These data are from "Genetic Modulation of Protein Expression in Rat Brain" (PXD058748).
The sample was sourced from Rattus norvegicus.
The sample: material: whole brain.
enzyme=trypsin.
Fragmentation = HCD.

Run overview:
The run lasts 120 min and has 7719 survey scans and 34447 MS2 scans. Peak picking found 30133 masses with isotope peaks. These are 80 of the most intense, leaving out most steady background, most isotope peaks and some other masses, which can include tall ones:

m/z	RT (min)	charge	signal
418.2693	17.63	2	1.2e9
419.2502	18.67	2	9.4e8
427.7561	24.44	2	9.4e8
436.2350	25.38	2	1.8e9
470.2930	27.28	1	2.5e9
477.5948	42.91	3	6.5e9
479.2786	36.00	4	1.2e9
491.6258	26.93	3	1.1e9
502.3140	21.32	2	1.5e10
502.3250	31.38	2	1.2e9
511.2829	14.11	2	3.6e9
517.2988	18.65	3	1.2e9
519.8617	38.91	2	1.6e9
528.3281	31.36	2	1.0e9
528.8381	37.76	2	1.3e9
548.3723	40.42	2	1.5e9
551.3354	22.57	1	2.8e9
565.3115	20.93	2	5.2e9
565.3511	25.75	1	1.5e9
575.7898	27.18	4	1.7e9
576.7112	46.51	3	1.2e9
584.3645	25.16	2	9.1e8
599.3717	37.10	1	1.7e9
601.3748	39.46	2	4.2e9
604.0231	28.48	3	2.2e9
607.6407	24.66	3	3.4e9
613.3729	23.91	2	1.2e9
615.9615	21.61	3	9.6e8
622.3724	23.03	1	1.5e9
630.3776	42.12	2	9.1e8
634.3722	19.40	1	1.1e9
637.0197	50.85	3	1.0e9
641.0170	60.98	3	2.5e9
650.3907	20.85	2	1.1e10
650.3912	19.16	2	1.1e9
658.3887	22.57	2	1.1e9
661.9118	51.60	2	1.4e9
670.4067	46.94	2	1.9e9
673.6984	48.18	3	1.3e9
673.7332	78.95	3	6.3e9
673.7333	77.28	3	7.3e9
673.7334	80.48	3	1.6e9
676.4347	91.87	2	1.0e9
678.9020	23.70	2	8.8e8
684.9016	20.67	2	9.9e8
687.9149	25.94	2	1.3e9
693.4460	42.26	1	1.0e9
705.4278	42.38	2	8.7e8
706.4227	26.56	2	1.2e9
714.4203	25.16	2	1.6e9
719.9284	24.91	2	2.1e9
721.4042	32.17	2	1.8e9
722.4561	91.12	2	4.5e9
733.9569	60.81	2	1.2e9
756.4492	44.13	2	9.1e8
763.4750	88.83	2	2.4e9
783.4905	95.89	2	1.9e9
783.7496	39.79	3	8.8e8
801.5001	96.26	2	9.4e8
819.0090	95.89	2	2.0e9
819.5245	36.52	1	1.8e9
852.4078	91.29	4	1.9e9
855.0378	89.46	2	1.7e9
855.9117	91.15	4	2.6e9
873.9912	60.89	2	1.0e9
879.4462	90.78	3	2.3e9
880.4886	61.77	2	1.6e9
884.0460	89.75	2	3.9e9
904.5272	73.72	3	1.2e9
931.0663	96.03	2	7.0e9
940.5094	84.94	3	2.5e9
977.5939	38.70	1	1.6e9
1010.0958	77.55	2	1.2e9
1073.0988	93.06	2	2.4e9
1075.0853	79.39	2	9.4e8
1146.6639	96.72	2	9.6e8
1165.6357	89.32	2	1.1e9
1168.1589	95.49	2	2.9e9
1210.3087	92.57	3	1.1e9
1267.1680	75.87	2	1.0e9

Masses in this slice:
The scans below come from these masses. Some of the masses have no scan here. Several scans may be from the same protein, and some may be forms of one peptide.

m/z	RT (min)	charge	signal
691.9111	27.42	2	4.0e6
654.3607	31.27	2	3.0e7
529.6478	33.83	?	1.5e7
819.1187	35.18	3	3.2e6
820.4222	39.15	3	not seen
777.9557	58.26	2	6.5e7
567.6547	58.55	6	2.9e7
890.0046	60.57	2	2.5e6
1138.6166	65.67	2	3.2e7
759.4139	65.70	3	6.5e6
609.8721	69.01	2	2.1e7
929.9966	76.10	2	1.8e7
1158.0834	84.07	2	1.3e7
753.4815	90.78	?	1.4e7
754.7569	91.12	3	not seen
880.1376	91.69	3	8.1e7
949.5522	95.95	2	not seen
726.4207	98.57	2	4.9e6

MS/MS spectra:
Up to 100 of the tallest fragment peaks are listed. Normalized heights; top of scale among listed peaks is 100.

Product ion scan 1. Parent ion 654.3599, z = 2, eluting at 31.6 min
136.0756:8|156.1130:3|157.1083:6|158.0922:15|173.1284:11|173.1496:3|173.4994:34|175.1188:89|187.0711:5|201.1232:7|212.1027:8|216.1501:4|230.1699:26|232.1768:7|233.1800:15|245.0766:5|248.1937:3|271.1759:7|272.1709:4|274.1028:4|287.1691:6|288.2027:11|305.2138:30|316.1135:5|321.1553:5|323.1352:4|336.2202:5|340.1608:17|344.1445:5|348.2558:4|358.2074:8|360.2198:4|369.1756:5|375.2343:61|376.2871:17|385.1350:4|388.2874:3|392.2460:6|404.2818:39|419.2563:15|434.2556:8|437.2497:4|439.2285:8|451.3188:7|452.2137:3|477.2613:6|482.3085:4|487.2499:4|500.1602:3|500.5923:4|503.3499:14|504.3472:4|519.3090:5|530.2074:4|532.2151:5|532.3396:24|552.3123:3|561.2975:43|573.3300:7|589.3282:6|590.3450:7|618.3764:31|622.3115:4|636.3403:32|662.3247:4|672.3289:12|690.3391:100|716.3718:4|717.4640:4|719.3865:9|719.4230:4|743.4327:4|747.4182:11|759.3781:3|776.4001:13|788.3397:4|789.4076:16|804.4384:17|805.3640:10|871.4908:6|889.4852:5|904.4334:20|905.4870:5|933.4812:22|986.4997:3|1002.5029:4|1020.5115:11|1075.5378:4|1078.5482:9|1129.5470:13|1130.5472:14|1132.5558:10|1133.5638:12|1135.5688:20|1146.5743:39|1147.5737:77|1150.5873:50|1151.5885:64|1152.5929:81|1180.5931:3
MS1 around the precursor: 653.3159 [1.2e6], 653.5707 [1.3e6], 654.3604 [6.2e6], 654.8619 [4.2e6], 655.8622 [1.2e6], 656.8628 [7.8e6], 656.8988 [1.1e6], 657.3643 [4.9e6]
Possible sequences:
  (+304.21)-VVDEGESLR (99%)
Peaks accounted for: y1-H2O (157.1083), y1-NH3 (158.0922), y1 (175.1188), y2-NH3 (271.1759), GES internal (274.1028), y2 (288.2027), cleaved tag (305.2138), EGE internal (316.1135), VDE internal (344.1445), y3-NH3 (358.2074), y3 (375.2343), a1 (376.2871), b1 (404.2818), y4-NH3 (487.2499), b2 (503.3499), y5 (561.2975), b3 (618.3764), y6-H2O (672.3289), y6 (690.3391), a4 (719.4230), b4 (747.4182), y7-NH3 (788.3397), b5 (804.4384), y7 (805.3640), y8 (904.4334), a6 (905.4870), b6 (933.4812), b7-H2O (1002.5029), b7 (1020.5115)

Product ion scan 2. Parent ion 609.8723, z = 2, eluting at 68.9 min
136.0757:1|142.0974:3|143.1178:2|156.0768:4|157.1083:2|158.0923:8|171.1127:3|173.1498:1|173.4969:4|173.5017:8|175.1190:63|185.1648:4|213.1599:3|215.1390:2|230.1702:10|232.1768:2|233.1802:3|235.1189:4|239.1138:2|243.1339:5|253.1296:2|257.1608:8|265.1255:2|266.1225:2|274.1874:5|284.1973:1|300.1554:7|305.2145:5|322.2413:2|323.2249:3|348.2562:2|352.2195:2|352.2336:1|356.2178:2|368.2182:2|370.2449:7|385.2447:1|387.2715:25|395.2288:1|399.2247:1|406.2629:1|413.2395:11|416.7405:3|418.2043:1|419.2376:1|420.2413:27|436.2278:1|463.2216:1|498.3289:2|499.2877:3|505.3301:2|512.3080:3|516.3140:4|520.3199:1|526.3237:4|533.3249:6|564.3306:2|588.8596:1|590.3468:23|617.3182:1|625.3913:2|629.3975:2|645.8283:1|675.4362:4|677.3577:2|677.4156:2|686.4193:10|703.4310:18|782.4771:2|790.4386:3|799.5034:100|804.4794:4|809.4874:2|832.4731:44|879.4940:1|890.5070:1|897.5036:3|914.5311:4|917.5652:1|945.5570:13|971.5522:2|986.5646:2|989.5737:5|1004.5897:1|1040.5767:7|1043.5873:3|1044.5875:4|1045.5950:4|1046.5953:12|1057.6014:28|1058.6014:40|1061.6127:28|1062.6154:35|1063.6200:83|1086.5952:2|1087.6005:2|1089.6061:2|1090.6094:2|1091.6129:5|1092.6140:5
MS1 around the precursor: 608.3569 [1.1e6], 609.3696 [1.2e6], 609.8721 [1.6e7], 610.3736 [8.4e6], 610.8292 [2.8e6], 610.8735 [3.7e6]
Possible sequences:
  (+304.21)-EGVLELVR (55%)
  (+304.21)-EVGLELVR (15%)
  something else (30%)
These differ by one swap of neighbours.
Peaks accounted for under the best match: y1-H2O (157.1083), y1-NH3 (158.0923), y1 (175.1190), y2-NH3 (257.1608), y2 (274.1874), cleaved tag (305.2145), LEL internal (356.2178), y3-NH3 (370.2449), y3 (387.2715), GVLE internal (399.2247), a1 (406.2629), y4-NH3 (499.2877), y4 (516.3140), b3 (590.3468), y5 (629.3975), a4 (675.4362), b4 (703.4310), a5 (804.4794), b5 (832.4731), a6 (917.5652), b6 (945.5570)

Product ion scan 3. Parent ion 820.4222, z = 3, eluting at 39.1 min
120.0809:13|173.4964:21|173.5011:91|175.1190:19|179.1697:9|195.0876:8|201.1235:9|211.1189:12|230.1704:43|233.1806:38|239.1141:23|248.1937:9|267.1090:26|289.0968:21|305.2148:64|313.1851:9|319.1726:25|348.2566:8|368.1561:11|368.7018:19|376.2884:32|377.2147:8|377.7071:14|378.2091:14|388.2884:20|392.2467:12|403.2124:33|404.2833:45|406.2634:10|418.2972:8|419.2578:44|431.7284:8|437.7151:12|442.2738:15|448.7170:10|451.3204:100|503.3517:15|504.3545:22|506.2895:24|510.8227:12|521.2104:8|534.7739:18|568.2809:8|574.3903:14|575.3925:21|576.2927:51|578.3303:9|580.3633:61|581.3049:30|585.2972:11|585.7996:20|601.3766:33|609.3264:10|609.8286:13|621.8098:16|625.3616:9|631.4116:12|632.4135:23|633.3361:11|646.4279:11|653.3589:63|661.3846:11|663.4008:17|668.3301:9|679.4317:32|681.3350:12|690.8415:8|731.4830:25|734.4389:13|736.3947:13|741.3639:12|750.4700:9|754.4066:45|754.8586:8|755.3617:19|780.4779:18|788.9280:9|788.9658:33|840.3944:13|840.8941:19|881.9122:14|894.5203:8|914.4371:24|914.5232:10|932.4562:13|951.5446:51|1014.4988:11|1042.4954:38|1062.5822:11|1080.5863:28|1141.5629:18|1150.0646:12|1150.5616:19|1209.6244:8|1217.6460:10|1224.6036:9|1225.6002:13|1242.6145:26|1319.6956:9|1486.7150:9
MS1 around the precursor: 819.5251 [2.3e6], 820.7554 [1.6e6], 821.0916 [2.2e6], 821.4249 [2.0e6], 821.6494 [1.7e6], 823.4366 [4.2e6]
Possible sequences:
  (+304.21)-NSFTC(+57.02)QVTHEGNTVEK(+304.21) (99%)
Peaks accounted for: imm. F (120.0809), cleaved tag (305.2148), THE internal (368.1561), b1 (419.2578), y1 (451.3204), b2 (506.2895), y2 (580.3633), y8²⁺ (609.3264), y8²⁺ iso1 (609.8286), a3 (625.3616), b3 (653.3589), y3 (679.4317), b9-H2O²⁺ (681.3350), b4-H2O (736.3947), b4 (754.4066), b10²⁺ (754.8586), y4 (780.4779), b12²⁺ (840.3944), b12²⁺ iso1 (840.8941), b13-H2O²⁺ (881.9122), y5 (894.5203), b5 (914.4371), y6 (951.5446), a6 (1014.4988), b6 (1042.4954), y7-H2O (1062.5822), y7 (1080.5863), b7 (1141.5629), y8 (1217.6460), b8-H2O (1224.6036), b8-H2O iso1 (1225.6002), b8 (1242.6145)

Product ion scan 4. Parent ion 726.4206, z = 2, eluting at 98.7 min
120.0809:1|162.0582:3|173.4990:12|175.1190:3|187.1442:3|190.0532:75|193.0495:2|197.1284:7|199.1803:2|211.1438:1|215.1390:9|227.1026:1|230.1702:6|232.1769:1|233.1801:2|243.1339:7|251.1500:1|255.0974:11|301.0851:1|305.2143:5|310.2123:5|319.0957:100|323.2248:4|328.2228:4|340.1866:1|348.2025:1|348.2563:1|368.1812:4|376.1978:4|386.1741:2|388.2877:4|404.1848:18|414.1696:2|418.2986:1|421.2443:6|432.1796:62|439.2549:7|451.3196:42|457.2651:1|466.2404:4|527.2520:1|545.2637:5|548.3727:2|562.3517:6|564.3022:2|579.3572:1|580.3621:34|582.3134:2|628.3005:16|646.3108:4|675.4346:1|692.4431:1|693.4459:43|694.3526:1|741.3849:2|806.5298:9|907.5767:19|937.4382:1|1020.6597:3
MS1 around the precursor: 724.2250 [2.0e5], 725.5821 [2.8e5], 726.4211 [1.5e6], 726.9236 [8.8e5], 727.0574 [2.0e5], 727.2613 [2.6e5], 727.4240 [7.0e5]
Possible sequences:
  (+42.01)-M(+15.99)ELITILEK(+304.21) (99%)
Peaks accounted for: a1 (162.0582), IT-CO internal (187.1442), b1 (190.0532), IT-H2O internal (197.1284), IT internal (215.1390), EL internal (243.1339), b2-CH4SO (255.0974), b2-H2O (301.0851), cleaved tag (305.2143), LIT-H2O internal (310.2123), b2 (319.0957), LIT internal (328.2228), b3-CH4SO (368.1812), a3 (404.1848), b3-H2O (414.1696), b3 (432.1796), y1 (451.3196), ELIT internal (457.2651), b4-H2O (527.2520), b4 (545.2637), y2-H2O (562.3517), y2 (580.3621), b5-CH4SO (582.3134), b5-H2O (628.3005), b5 (646.3108), y3-H2O (675.4346), y3 (693.4459), b6-H2O (741.3849), y4 (806.5298), y5 (907.5767), y6 (1020.6597)

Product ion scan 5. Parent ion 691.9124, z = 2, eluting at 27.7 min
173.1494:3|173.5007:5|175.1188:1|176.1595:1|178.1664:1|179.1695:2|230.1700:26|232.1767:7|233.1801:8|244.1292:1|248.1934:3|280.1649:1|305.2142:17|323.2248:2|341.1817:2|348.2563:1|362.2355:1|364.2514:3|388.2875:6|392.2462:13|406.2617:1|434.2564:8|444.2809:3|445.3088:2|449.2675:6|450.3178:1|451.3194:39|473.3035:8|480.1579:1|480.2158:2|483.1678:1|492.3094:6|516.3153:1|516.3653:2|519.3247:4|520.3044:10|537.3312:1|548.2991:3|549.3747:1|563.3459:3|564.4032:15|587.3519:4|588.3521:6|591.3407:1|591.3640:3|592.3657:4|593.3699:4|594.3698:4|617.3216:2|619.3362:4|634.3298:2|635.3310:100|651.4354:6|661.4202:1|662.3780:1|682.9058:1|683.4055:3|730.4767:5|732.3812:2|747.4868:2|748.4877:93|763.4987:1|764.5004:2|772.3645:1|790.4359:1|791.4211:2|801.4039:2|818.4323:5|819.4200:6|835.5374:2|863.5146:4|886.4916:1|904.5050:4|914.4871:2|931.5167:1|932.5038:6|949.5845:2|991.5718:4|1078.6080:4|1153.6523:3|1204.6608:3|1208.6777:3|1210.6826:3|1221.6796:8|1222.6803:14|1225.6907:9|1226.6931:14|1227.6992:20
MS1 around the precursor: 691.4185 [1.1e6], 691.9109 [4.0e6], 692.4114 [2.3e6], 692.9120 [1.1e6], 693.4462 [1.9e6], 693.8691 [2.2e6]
Possible sequences:
  (+304.21)-SGADPSLK(+304.21) (99%)
Peaks accounted for: cleaved tag (305.2142), a1 (364.2514), b1 (392.2462), b2 (449.2675), y1 (451.3194), a3 (492.3094), b3 (520.3044), y2 (564.4032), b4-H2O (617.3216), b4 (635.3310), y3 (651.4354), prec-H2O²⁺ (682.9058), y4-H2O (730.4767), b5 (732.3812), y4 (748.4877), a6 (791.4211), b6-H2O (801.4039), b6 (819.4200), y5 (863.5146), a7 (904.5050), b7-H2O (914.4871), b7 (932.5038), y7 (991.5718)

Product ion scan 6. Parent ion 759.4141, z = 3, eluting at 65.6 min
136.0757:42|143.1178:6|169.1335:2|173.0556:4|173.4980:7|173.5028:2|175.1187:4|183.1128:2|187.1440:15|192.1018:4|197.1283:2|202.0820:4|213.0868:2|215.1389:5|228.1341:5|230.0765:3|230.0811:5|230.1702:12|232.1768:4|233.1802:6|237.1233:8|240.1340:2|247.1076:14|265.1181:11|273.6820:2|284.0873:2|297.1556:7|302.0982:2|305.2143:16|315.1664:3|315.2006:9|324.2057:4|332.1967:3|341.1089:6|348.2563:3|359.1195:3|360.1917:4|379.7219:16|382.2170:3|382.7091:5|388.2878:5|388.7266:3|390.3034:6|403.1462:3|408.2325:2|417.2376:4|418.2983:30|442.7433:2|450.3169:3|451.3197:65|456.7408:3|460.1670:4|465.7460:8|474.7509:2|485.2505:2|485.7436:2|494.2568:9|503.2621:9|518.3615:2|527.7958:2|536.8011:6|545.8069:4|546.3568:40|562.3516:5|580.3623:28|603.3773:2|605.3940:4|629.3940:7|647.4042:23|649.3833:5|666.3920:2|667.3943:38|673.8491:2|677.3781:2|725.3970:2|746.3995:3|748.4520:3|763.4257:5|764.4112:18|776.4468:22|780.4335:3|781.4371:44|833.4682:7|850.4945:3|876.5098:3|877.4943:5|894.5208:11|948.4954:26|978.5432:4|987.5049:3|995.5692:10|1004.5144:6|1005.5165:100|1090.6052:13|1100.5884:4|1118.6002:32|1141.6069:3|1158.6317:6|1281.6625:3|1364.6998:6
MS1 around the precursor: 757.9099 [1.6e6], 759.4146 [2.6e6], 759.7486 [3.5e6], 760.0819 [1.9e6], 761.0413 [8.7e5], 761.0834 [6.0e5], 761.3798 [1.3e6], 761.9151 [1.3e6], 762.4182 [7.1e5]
Possible sequences:
  (+304.21)-LQTEGDGIYTLNSEK(+304.21) (99%)
Peaks accounted for: imm. Y (136.0757), GD internal (173.0556), TL-CO internal (187.1440), TL-H2O internal (197.1283), NS internal (202.0820), TL internal (215.1389), LN internal (228.1341), GDG internal (230.0765), YT-CO internal (237.1233), YT-H2O internal (247.1076), YT internal (265.1181), EGD-H2O internal (284.0873), LNS-H2O internal (297.1556), EGD internal (302.0982), cleaved tag (305.2143), LNS internal (315.1664), EGDG internal (359.1195), y4-H2O²⁺ (382.2170), y4-NH3²⁺ (382.7091), a1 (390.3034), TEGD internal (403.1462), b1 (418.2983), y1 (451.3197), a2 (518.3615), b2 (546.3568), y2-H2O (562.3516), y2 (580.3623), b3-H2O (629.3940), b3 (647.4042), y3-H2O (649.3833), y3 (667.3943), a4 (748.4520), y4-H2O (763.4257), y4-NH3 (764.4112), b4 (776.4468), y4 (781.4371), b5 (833.4682), y5-H2O (876.5098), y5-NH3 (877.4943), y5 (894.5208), b6 (948.4954), y6-NH3 (978.5432), b7-H2O (987.5049), y6 (995.5692), b7 (1005.5165), a8 (1090.6052), b8-H2O (1100.5884), b8 (1118.6002), y7-NH3 (1141.6069), y7 (1158.6317), b9 (1281.6625), b10-H2O (1364.6998)

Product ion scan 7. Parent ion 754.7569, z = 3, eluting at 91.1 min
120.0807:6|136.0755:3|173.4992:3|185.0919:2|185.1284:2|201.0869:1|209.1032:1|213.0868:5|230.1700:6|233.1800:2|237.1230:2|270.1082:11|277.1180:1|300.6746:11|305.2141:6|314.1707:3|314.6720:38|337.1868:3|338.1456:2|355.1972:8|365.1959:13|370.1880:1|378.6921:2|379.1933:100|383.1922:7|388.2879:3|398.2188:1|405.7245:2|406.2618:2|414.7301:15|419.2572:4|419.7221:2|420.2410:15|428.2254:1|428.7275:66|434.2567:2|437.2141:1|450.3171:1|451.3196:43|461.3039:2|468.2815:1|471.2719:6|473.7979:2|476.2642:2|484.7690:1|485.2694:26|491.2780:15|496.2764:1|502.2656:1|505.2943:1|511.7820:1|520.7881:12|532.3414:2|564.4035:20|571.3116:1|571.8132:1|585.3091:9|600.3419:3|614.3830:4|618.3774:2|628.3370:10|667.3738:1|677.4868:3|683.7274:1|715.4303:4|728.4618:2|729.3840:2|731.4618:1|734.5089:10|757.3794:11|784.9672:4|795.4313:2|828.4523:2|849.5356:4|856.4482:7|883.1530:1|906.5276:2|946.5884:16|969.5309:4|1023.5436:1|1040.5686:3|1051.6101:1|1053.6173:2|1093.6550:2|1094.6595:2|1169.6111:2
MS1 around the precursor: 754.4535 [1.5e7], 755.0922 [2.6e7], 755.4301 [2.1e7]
Possible sequences:
  (+304.21)-DAHEVLAEFPDGLIK(+304.21) (99%)
Peaks accounted for: imm. F (120.0807), PD-CO internal (185.0919), LA internal (185.1284), AE internal (201.0869), AH internal (209.1032), PD internal (213.0868), PDG internal (270.1082), EF internal (277.1180), cleaved tag (305.2141), LAE internal (314.1707), b3²⁺ (314.6720), AHE internal (338.1456), b4-H2O²⁺ (370.1880), b4²⁺ (379.1933), PDGL internal (383.1922), b5-H2O²⁺ (419.7221), b1 (420.2410), b5²⁺ (428.7275), AHEV internal (437.2141), y1 (451.3196), y6²⁺ (473.7979), b6-H2O²⁺ (476.2642), b6²⁺ (485.2694), b2 (491.2780), PDGLI internal (496.2764), b7-H2O²⁺ (511.7820), b7²⁺ (520.7881), y2 (564.4035), b8²⁺ (585.3091), a3 (600.3419), b3 (628.3370), y3 (677.4868), a4 (729.3840), y4 (734.5089), b4 (757.3794), a5 (828.4523), y5 (849.5356), b5 (856.4482), y6 (946.5884), b6 (969.5309), b7 (1040.5686), y7 (1093.6550), y7 iso1 (1094.6595), b8 (1169.6111)

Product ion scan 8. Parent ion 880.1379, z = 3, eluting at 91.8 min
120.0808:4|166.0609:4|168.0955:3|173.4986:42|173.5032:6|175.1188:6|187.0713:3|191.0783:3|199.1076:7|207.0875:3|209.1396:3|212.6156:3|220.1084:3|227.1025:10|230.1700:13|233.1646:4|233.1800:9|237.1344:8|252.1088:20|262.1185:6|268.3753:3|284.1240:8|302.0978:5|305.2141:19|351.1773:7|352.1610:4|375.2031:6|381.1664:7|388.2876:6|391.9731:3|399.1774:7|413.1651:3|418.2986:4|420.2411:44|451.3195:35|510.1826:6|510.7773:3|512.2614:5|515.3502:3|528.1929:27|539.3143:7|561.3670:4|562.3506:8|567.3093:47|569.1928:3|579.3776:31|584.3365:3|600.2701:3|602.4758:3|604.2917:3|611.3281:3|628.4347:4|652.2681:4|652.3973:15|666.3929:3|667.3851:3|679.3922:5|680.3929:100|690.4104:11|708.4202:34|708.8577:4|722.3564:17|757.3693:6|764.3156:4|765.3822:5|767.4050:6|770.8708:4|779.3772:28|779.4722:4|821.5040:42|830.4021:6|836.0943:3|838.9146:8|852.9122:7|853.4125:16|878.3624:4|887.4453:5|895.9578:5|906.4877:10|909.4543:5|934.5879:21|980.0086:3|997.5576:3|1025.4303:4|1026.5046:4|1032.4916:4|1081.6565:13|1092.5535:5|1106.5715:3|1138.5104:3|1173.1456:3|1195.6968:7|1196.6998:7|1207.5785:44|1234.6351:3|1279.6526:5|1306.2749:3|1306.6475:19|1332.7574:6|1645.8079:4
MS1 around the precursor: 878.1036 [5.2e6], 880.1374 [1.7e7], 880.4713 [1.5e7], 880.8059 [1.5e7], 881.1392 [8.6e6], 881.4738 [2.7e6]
Possible sequences:
  (+304.21)-DFLPEGEDVHNFLLEQK(+304.21) (99%)
Peaks accounted for: imm. F (120.0808), EG internal (187.0713), PE-CO internal (199.1076), VH-CO internal (209.1396), PE internal (227.1025), VH internal (237.1344), HN internal (252.1088), NF internal (262.1185), PEG internal (284.1240), GED internal (302.0978), cleaved tag (305.2141), VHN internal (351.1773), DVH internal (352.1610), NFL internal (375.2031), HNF internal (399.1774), PEGE internal (413.1651), b1 (420.2411), y1 (451.3195), HNFL internal (512.2614), PEGED internal (528.1929), a2 (539.3143), y2-H2O (561.3670), y2-NH3 (562.3506), b2 (567.3093), y2 (579.3776), a3 (652.3973), b3 (680.3929), y3-H2O (690.4104), y3 (708.4202), b10²⁺ (722.3564), b11-NH3²⁺ (770.8708), b11²⁺ (779.3772), y4 (821.5040), b12²⁺ (852.9122), b5 (906.4877), b13²⁺ (909.4543), y5 (934.5879), y14²⁺ (980.0086), y6 (1081.6565), b7 (1092.5535), y7 (1195.6968), y7 iso1 (1196.6998), b8 (1207.5785), b9 (1306.6475), y8 (1332.7574)

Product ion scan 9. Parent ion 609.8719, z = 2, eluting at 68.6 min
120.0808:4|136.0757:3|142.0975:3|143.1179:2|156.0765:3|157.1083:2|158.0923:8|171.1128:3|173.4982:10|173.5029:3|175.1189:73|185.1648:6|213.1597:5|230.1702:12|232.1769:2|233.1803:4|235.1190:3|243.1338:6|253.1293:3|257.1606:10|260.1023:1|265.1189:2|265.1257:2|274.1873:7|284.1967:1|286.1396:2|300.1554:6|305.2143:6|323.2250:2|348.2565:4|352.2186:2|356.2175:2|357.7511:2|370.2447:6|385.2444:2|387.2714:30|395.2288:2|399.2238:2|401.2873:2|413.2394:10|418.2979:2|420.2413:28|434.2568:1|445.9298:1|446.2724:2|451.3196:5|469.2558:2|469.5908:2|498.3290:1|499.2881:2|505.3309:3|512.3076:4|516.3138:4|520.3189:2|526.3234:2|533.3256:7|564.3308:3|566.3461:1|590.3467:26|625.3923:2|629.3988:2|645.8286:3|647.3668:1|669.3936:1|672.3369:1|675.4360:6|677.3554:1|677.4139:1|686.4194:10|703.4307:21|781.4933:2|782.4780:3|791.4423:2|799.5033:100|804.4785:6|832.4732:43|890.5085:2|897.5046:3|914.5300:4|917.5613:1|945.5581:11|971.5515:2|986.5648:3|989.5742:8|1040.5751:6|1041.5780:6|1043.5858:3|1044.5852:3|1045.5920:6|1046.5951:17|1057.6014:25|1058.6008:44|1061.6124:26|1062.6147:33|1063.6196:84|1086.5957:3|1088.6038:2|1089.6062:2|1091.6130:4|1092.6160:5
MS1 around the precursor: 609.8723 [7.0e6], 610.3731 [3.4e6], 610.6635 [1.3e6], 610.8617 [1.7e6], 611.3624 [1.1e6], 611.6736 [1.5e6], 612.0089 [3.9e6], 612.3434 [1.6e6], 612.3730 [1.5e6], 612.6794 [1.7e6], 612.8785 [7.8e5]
Possible sequences:
  (+304.21)-EVGLELVR (45%)
  (+304.21)-EGVLELVR (30%)
  something else (25%)
These differ by one swap of neighbours.
Peaks accounted for under the best match: y1-H2O (157.1083), y1-NH3 (158.0923), y1 (175.1189), y2-NH3 (257.1606), y2 (274.1873), GLE internal (300.1554), cleaved tag (305.2143), LEL internal (356.2175), y3-NH3 (370.2447), y3 (387.2714), VGLE internal (399.2238), GLEL internal (413.2394), b1 (434.2568), y4-NH3 (499.2881), a2 (505.3309), y4 (516.3138), b2 (533.3256), b3 (590.3467), y5 (629.3988), y6-NH3 (669.3936), a4 (675.4360), y6 (686.4194), b4 (703.4307), a5 (804.4785), b5 (832.4732), a6 (917.5613), b6 (945.5581)

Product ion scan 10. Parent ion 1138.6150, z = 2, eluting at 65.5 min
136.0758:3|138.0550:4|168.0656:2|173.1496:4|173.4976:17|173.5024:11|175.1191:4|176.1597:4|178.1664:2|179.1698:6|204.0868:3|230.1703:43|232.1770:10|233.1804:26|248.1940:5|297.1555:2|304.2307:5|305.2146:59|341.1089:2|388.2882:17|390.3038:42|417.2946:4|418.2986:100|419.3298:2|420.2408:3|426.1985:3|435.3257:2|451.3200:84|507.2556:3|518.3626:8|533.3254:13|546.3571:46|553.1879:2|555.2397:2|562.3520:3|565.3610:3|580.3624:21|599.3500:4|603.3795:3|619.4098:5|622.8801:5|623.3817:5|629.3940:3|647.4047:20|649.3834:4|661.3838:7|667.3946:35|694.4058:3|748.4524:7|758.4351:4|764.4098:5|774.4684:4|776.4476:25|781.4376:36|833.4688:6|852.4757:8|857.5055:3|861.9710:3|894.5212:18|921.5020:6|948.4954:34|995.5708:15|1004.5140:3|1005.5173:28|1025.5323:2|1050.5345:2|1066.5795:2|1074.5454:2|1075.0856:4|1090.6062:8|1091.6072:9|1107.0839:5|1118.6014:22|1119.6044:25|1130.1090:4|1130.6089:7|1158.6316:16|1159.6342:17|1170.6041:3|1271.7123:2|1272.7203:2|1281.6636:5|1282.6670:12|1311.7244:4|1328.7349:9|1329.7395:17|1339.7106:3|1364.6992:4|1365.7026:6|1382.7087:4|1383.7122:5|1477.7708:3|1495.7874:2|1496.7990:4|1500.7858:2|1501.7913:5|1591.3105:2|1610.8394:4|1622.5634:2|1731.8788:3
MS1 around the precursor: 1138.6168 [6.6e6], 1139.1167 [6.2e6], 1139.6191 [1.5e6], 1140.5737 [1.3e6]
Same neutral mass as scan 6, at another charge and at about the same time. Recurring here: that scan's b9, y1, y2, y3, y4, y5, y6 and y7.
Possible sequences:
  (+304.21)-LQTEGDGIYTLNSEK(+304.21) (99%)
Peaks accounted for: imm. Y (136.0758), cleaved tag (305.2146), a1 (390.3038), b1 (418.2986), y1 (451.3200), a2 (518.3626), b2 (546.3571), y2-H2O (562.3520), y2 (580.3624), a3 (619.4098), b3-H2O (629.3940), b3 (647.4047), y3-H2O (649.3834), y3 (667.3946), a4 (748.4524), b4-H2O (758.4351), y4-NH3 (764.4098), b4 (776.4476), y4 (781.4376), b5 (833.4688), y5 (894.5212), b6 (948.4954), y6 (995.5708), b7 (1005.5173), a8 (1090.6062), a8 iso1 (1091.6072), b8 (1118.6014), b8 iso1 (1119.6044), prec-NH3²⁺ (1130.1090), prec-NH3²⁺ iso1 (1130.6089), y7 (1158.6316), y7 iso1 (1159.6342), y8 (1271.7123), y8 iso1 (1272.7203), b9 (1281.6636), y9 (1328.7349), b10-H2O (1364.6992), b10-H2O iso1 (1365.7026), b10 (1382.7087), b10 iso1 (1383.7122), b11 (1495.7874), b11 iso1 (1496.7990), y11 (1500.7858)

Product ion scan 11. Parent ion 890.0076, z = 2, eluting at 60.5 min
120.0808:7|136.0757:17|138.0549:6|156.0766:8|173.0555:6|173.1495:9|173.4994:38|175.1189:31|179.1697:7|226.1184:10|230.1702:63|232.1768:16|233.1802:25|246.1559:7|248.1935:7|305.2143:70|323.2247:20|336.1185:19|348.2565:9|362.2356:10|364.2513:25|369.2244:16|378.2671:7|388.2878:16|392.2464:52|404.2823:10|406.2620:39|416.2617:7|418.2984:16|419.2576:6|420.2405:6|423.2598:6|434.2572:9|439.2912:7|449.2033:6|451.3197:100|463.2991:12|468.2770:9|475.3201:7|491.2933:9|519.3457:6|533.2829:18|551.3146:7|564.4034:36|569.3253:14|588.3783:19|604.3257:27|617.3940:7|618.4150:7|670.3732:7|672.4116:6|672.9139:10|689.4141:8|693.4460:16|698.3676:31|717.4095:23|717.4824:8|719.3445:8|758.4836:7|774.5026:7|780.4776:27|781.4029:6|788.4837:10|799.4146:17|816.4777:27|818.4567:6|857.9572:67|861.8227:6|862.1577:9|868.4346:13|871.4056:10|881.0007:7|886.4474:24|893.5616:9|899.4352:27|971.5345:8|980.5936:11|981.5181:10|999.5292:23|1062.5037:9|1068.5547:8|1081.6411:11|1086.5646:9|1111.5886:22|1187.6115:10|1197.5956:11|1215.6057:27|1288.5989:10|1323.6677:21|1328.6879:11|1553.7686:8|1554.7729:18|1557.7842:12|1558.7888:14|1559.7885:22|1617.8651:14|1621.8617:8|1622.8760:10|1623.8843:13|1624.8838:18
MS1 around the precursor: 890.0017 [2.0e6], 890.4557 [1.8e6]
Possible sequences:
  (+304.21)-TYETSLSEIK(+304.21) (99%)
Peaks accounted for: imm. Y (136.0757), cleaved tag (305.2143), a1 (378.2671), b1 (406.2620), y1 (451.3197), b2-H2O (551.3146), y2 (564.4034), b2 (569.3253), a3 (670.3732), y3 (693.4460), b3 (698.3676), y4 (780.4776), b4-H2O (781.4029), b4 (799.4146), b5-H2O (868.4346), prec-H2O²⁺ (881.0007), b5 (886.4474), y5 (893.5616), a6 (971.5345), y6 (980.5936), b6-H2O (981.5181), b6 (999.5292), b7-H2O (1068.5547), y7 (1081.6411), b7 (1086.5646), a8 (1187.6115), b8-H2O (1197.5956), b8 (1215.6057), b9 (1328.6879)

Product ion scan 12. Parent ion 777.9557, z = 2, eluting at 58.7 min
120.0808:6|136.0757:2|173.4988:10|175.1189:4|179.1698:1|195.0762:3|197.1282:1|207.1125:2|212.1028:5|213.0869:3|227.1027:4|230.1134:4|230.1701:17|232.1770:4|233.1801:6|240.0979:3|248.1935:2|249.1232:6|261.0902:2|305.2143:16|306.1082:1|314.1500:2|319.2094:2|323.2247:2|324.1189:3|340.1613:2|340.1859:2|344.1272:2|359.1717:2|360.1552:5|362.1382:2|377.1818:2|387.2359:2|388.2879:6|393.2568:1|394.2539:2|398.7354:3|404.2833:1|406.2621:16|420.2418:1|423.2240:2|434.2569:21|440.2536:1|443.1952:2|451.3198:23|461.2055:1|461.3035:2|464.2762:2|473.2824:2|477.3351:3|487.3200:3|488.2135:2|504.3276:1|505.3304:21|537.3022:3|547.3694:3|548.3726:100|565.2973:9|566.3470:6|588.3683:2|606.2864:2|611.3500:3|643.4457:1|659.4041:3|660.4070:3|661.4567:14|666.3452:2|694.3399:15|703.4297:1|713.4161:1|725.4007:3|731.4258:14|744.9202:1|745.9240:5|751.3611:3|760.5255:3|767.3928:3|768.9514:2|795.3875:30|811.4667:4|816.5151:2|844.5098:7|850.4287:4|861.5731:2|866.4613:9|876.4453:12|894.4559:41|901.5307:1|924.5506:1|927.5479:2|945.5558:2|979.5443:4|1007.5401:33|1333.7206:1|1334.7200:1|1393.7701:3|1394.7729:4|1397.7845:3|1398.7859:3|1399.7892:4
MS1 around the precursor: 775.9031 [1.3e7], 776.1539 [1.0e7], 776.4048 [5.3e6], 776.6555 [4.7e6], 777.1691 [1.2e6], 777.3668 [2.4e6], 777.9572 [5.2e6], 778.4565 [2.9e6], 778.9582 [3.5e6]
Possible sequences:
  (+304.21)-EMETVIPK(+304.21) (99%)
Peaks accounted for: ME internal (261.0902), cleaved tag (305.2143), MET-H2O internal (344.1272), MET internal (362.1382), a1 (406.2621), b1 (434.2569), y1 (451.3198), METV internal (461.2055), a2 (537.3022), y2 (548.3726), b2 (565.2973), y3-H2O (643.4457), y3 (661.4567), a3 (666.3452), b3 (694.3399), y4 (760.5255), a4 (767.3928), prec-H2O²⁺ (768.9514), b4 (795.3875), y5 (861.5731), a5 (866.4613), b5-H2O (876.4453), b5 (894.4559), a6 (979.5443), b6 (1007.5401)

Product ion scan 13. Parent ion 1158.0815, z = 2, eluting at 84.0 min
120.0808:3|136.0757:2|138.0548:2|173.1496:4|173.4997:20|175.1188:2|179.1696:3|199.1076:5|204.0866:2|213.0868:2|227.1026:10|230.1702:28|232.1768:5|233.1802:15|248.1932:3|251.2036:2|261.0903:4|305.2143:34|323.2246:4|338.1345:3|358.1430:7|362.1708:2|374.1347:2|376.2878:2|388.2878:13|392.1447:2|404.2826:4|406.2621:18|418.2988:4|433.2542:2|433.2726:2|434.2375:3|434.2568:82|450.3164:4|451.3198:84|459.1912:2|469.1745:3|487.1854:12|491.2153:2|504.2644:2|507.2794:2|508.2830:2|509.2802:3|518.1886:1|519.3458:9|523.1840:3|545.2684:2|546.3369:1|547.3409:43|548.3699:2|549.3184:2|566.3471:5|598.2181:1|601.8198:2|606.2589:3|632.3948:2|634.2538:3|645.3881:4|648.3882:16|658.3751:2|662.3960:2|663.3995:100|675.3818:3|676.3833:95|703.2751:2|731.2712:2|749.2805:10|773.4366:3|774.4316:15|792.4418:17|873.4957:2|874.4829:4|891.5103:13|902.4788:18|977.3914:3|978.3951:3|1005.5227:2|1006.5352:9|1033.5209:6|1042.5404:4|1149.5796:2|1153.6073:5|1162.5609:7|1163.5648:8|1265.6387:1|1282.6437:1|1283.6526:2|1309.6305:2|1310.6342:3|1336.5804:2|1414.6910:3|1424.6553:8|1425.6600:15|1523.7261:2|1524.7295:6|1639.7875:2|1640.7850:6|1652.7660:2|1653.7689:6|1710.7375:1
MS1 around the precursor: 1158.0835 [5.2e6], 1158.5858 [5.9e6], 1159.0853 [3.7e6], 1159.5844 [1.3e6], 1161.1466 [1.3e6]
Possible sequences:
  (+304.21)-ELEPEMEFDVEPDK(+304.21) (99%)
Peaks accounted for: imm. F (120.0808), EP-CO internal (199.1076), PD internal (213.0868), EP internal (227.1026), EM internal (261.0903), cleaved tag (305.2143), PEM internal (358.1430), FDV internal (362.1708), EFD-H2O internal (374.1347), EFD internal (392.1447), a1 (406.2621), b1 (434.2568), y1 (451.3198), EPEM internal (487.1854), EFDV internal (491.2153), a2 (519.3458), MEFD internal (523.1840), b2 (547.3409), y2-NH3 (549.3184), y2 (566.3471), PEMEF internal (634.2538), y3-H2O (645.3881), a3 (648.3882), b3-H2O (658.3751), y3 (663.3995), b3 (676.3833), PEMEFD internal (749.2805), b4 (773.4366), y4-H2O (774.4316), y4 (792.4418), y5-H2O (873.4957), y5-NH3 (874.4829), y5 (891.5103), b5 (902.4788), a6 (1005.5227), y6 (1006.5352), b6 (1033.5209), prec-NH3²⁺ (1149.5796), y7 (1153.6073), b7 (1162.5609), b7 iso1 (1163.5648), y8 (1282.6437), y8 iso1 (1283.6526), b8 (1309.6305), b8 iso1 (1310.6342), b9 (1424.6553), b10 (1523.7261), y10-H2O (1524.7295), y11 (1639.7875), b11 (1652.7660)

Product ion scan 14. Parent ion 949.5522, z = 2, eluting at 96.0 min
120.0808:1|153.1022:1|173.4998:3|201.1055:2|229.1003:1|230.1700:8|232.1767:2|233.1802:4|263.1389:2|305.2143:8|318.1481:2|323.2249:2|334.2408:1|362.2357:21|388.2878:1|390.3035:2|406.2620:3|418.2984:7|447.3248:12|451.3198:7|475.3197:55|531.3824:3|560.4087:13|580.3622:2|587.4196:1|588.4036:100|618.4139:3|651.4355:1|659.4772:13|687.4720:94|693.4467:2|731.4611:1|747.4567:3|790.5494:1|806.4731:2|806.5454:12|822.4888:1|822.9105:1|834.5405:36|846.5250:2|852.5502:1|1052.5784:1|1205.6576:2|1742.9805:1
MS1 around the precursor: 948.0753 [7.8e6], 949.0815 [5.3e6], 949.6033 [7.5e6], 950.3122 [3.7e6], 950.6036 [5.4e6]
Possible sequences:
  (+304.21)-LLSEVTEELEK(+304.21) (90%)
Peaks accounted for: cleaved tag (305.2143), a1 (390.3035), b1 (418.2984), y1 (451.3198), b2 (531.3824), y2 (580.3622), b3 (618.4139), y3 (693.4467), b4 (747.4567), y4 (822.4888), b5 (846.5250), y6 (1052.5784), b8 (1205.6576)

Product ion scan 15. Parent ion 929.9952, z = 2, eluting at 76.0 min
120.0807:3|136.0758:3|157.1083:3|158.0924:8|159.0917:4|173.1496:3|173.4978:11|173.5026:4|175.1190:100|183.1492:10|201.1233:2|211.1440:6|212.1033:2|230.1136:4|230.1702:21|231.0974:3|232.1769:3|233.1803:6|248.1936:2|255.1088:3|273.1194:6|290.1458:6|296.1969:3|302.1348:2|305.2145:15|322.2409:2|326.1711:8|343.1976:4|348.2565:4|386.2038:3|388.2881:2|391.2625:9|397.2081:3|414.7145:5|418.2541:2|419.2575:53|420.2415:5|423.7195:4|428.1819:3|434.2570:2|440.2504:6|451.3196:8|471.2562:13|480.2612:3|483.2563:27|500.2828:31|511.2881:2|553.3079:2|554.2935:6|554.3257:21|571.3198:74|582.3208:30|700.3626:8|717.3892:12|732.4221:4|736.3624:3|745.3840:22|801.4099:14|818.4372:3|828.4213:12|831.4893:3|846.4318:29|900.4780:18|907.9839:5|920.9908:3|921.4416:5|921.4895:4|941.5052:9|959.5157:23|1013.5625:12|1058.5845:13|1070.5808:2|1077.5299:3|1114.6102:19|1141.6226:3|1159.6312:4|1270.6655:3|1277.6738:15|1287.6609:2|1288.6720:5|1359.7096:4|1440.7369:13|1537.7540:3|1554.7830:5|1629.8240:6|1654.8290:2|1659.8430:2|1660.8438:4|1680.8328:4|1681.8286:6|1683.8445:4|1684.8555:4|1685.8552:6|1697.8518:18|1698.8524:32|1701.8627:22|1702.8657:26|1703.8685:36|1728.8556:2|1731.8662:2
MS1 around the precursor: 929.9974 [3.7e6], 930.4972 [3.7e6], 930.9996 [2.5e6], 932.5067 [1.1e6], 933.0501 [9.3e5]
Possible sequences:
  (+304.21)-NYYTIVTEAPLDR (99%)
Peaks accounted for: imm. Y (136.0758), y1-H2O (157.1083), y1-NH3 (158.0924), y1 (175.1190), PL-CO internal (183.1492), VT internal (201.1233), PL internal (211.1440), TE internal (231.0974), y2-NH3 (273.1194), y2 (290.1458), TEA internal (302.1348), cleaved tag (305.2145), PLD internal (326.1711), y3-NH3 (386.2038), a1 (391.2625), APLD internal (397.2081), b1 (419.2575), YYT internal (428.1819), y4-NH3 (483.2563), y4 (500.2828), y5-H2O (553.3079), y5-NH3 (554.2935), a2 (554.3257), y5 (571.3198), b2 (582.3208), y6 (700.3626), a3 (717.3892), b3 (745.3840), y7 (801.4099), a4 (818.4372), b4-H2O (828.4213), b4 (846.4318), y8 (900.4780), prec-H2O²⁺ (920.9908), prec-NH3²⁺ (921.4895), b5-H2O (941.5052), b5 (959.5157), y9 (1013.5625), b6 (1058.5845), y10 (1114.6102), b7-H2O (1141.6226), b7 (1159.6312), b8-H2O (1270.6655), y11 (1277.6738), b8 (1288.6720), b9 (1359.7096), y12 (1440.7369)

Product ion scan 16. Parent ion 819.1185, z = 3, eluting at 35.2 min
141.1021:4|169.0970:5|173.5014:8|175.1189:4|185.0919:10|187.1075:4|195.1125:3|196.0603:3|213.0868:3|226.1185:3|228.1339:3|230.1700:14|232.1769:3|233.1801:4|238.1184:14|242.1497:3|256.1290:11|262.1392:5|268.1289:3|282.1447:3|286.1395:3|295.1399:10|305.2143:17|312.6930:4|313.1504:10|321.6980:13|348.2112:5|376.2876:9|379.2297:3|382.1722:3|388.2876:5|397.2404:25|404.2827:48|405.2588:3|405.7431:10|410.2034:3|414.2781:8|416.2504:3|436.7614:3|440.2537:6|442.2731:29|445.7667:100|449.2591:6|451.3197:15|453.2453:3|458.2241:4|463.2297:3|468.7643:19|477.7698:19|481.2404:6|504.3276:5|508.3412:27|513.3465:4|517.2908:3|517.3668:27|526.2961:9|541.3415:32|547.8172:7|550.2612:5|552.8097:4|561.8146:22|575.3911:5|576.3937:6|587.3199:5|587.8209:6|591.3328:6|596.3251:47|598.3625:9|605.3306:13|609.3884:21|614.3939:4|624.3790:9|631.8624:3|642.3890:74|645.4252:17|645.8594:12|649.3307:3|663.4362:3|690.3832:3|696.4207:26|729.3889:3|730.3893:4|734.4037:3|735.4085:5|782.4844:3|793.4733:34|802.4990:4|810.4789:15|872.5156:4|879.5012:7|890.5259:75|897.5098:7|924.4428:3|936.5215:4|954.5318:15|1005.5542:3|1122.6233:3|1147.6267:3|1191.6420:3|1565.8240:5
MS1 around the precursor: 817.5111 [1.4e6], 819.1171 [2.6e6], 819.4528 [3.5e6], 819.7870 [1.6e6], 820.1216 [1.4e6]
Possible sequences:
  (+304.21)-HVTPASGPASVAADPPSTGK(+304.21) (99%)
Peaks accounted for: PA-CO internal (141.1021), PA internal (169.0970), PS internal (185.0919), SV internal (187.1075), PP internal (195.1125), DP internal (213.0868), GPA internal (226.1185), PAS-H2O internal (238.1184), VAA internal (242.1497), PAS internal (256.1290), PST-H2O internal (268.1289), PPS internal (282.1447), PST internal (286.1395), cleaved tag (305.2143), b3-H2O²⁺ (312.6930), PASG internal (313.1504), b3²⁺ (321.6980), y5²⁺ (397.2404), b5²⁺ (405.7431), PASGP internal (410.2034), a1 (414.2781), y6-H2O²⁺ (436.7614), b6-H2O²⁺ (440.2537), b1 (442.2731), y6²⁺ (445.7667), b6²⁺ (449.2591), y1 (451.3197), b7-H2O²⁺ (468.7643), b7²⁺ (477.7698), PASGPA internal (481.2404), y2 (508.3412), a2 (513.3465), b8-H2O²⁺ (517.2908), b8²⁺ (526.2961), b2 (541.3415), b9-H2O²⁺ (552.8097), b9²⁺ (561.8146), b10-H2O²⁺ (596.3251), b10²⁺ (605.3306), y3 (609.3884), a3 (614.3939), b3-H2O (624.3790), b3 (642.3890), b11-H2O²⁺ (645.8594), b12²⁺ (690.3832), y4 (696.4207), a5 (782.4844), y5 (793.4733), b5 (810.4789), y6-H2O (872.5156), b6-H2O (879.5012), y6 (890.5259), b6 (897.5098), b7-H2O (936.5215), b7 (954.5318), y7 (1005.5542), b9 (1122.6233), y9 (1147.6267), b10-H2O (1191.6420), b14 (1565.8240)

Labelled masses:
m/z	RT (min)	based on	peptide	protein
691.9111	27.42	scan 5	(+304.21)-SGADPSLK(+304.21)	Osbpl1a
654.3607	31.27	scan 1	(+304.21)-VVDEGESLR	Eif4g3
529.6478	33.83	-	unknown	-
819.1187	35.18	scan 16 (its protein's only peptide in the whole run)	(+304.21)-HVTPASGPASVAADPPSTGK(+304.21)	Rsrc1 (rests on one peptide)
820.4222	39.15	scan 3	(+304.21)-NSFTC(+57.02)QVTHEGNTVEK(+304.21)	Ig lambda-2 chain C region (P20767)
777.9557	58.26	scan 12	(+304.21)-EMETVIPK(+304.21)	Osbpl1a
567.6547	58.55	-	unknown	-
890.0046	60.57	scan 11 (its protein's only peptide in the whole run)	(+304.21)-TYETSLSEIK(+304.21)	Mtus1 (rests on one peptide)
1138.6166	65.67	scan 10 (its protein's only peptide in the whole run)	(+304.21)-LQTEGDGIYTLNSEK(+304.21)	Hp (rests on one peptide)
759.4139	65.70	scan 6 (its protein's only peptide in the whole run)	(+304.21)-LQTEGDGIYTLNSEK(+304.21)	Hp (rests on one peptide)
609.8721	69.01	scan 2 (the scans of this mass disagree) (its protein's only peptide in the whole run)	(+304.21)-EGVLELVR (uncertain)	Ankef1, if the peptide is right (rests on one peptide)
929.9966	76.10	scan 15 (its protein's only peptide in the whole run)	(+304.21)-NYYTIVTEAPLDR	Pcdh10 (rests on one peptide)
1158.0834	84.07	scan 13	(+304.21)-ELEPEMEFDVEPDK(+304.21)	Pnn
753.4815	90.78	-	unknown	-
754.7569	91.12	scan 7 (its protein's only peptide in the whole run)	(+304.21)-DAHEVLAEFPDGLIK(+304.21)	Tiam2 (rests on one peptide)
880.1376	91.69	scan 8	(+304.21)-DFLPEGEDVHNFLLEQK(+304.21)	Eif4g3
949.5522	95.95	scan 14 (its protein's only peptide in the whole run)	(+304.21)-LLSEVTEELEK(+304.21)	Ift57 (rests on one peptide)
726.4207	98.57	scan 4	(+42.01)-M(+15.99)ELITILEK(+304.21)	Kpnb1

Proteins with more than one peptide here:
- Scans 1 and 8: 2 peptides of Eukaryotic translation initiation factor 4 gamma, 3 (Eif4g3, A0A8I6A378). These scans cover residues 636-644 and 1569-1585 of its 1769 residues.
- Scans 5 and 12: 2 peptides of Oxysterol-binding protein-related protein 1 (Osbpl1a, Q8K4M9). These scans cover residues 198-205 and 862-869 of its 950 residues.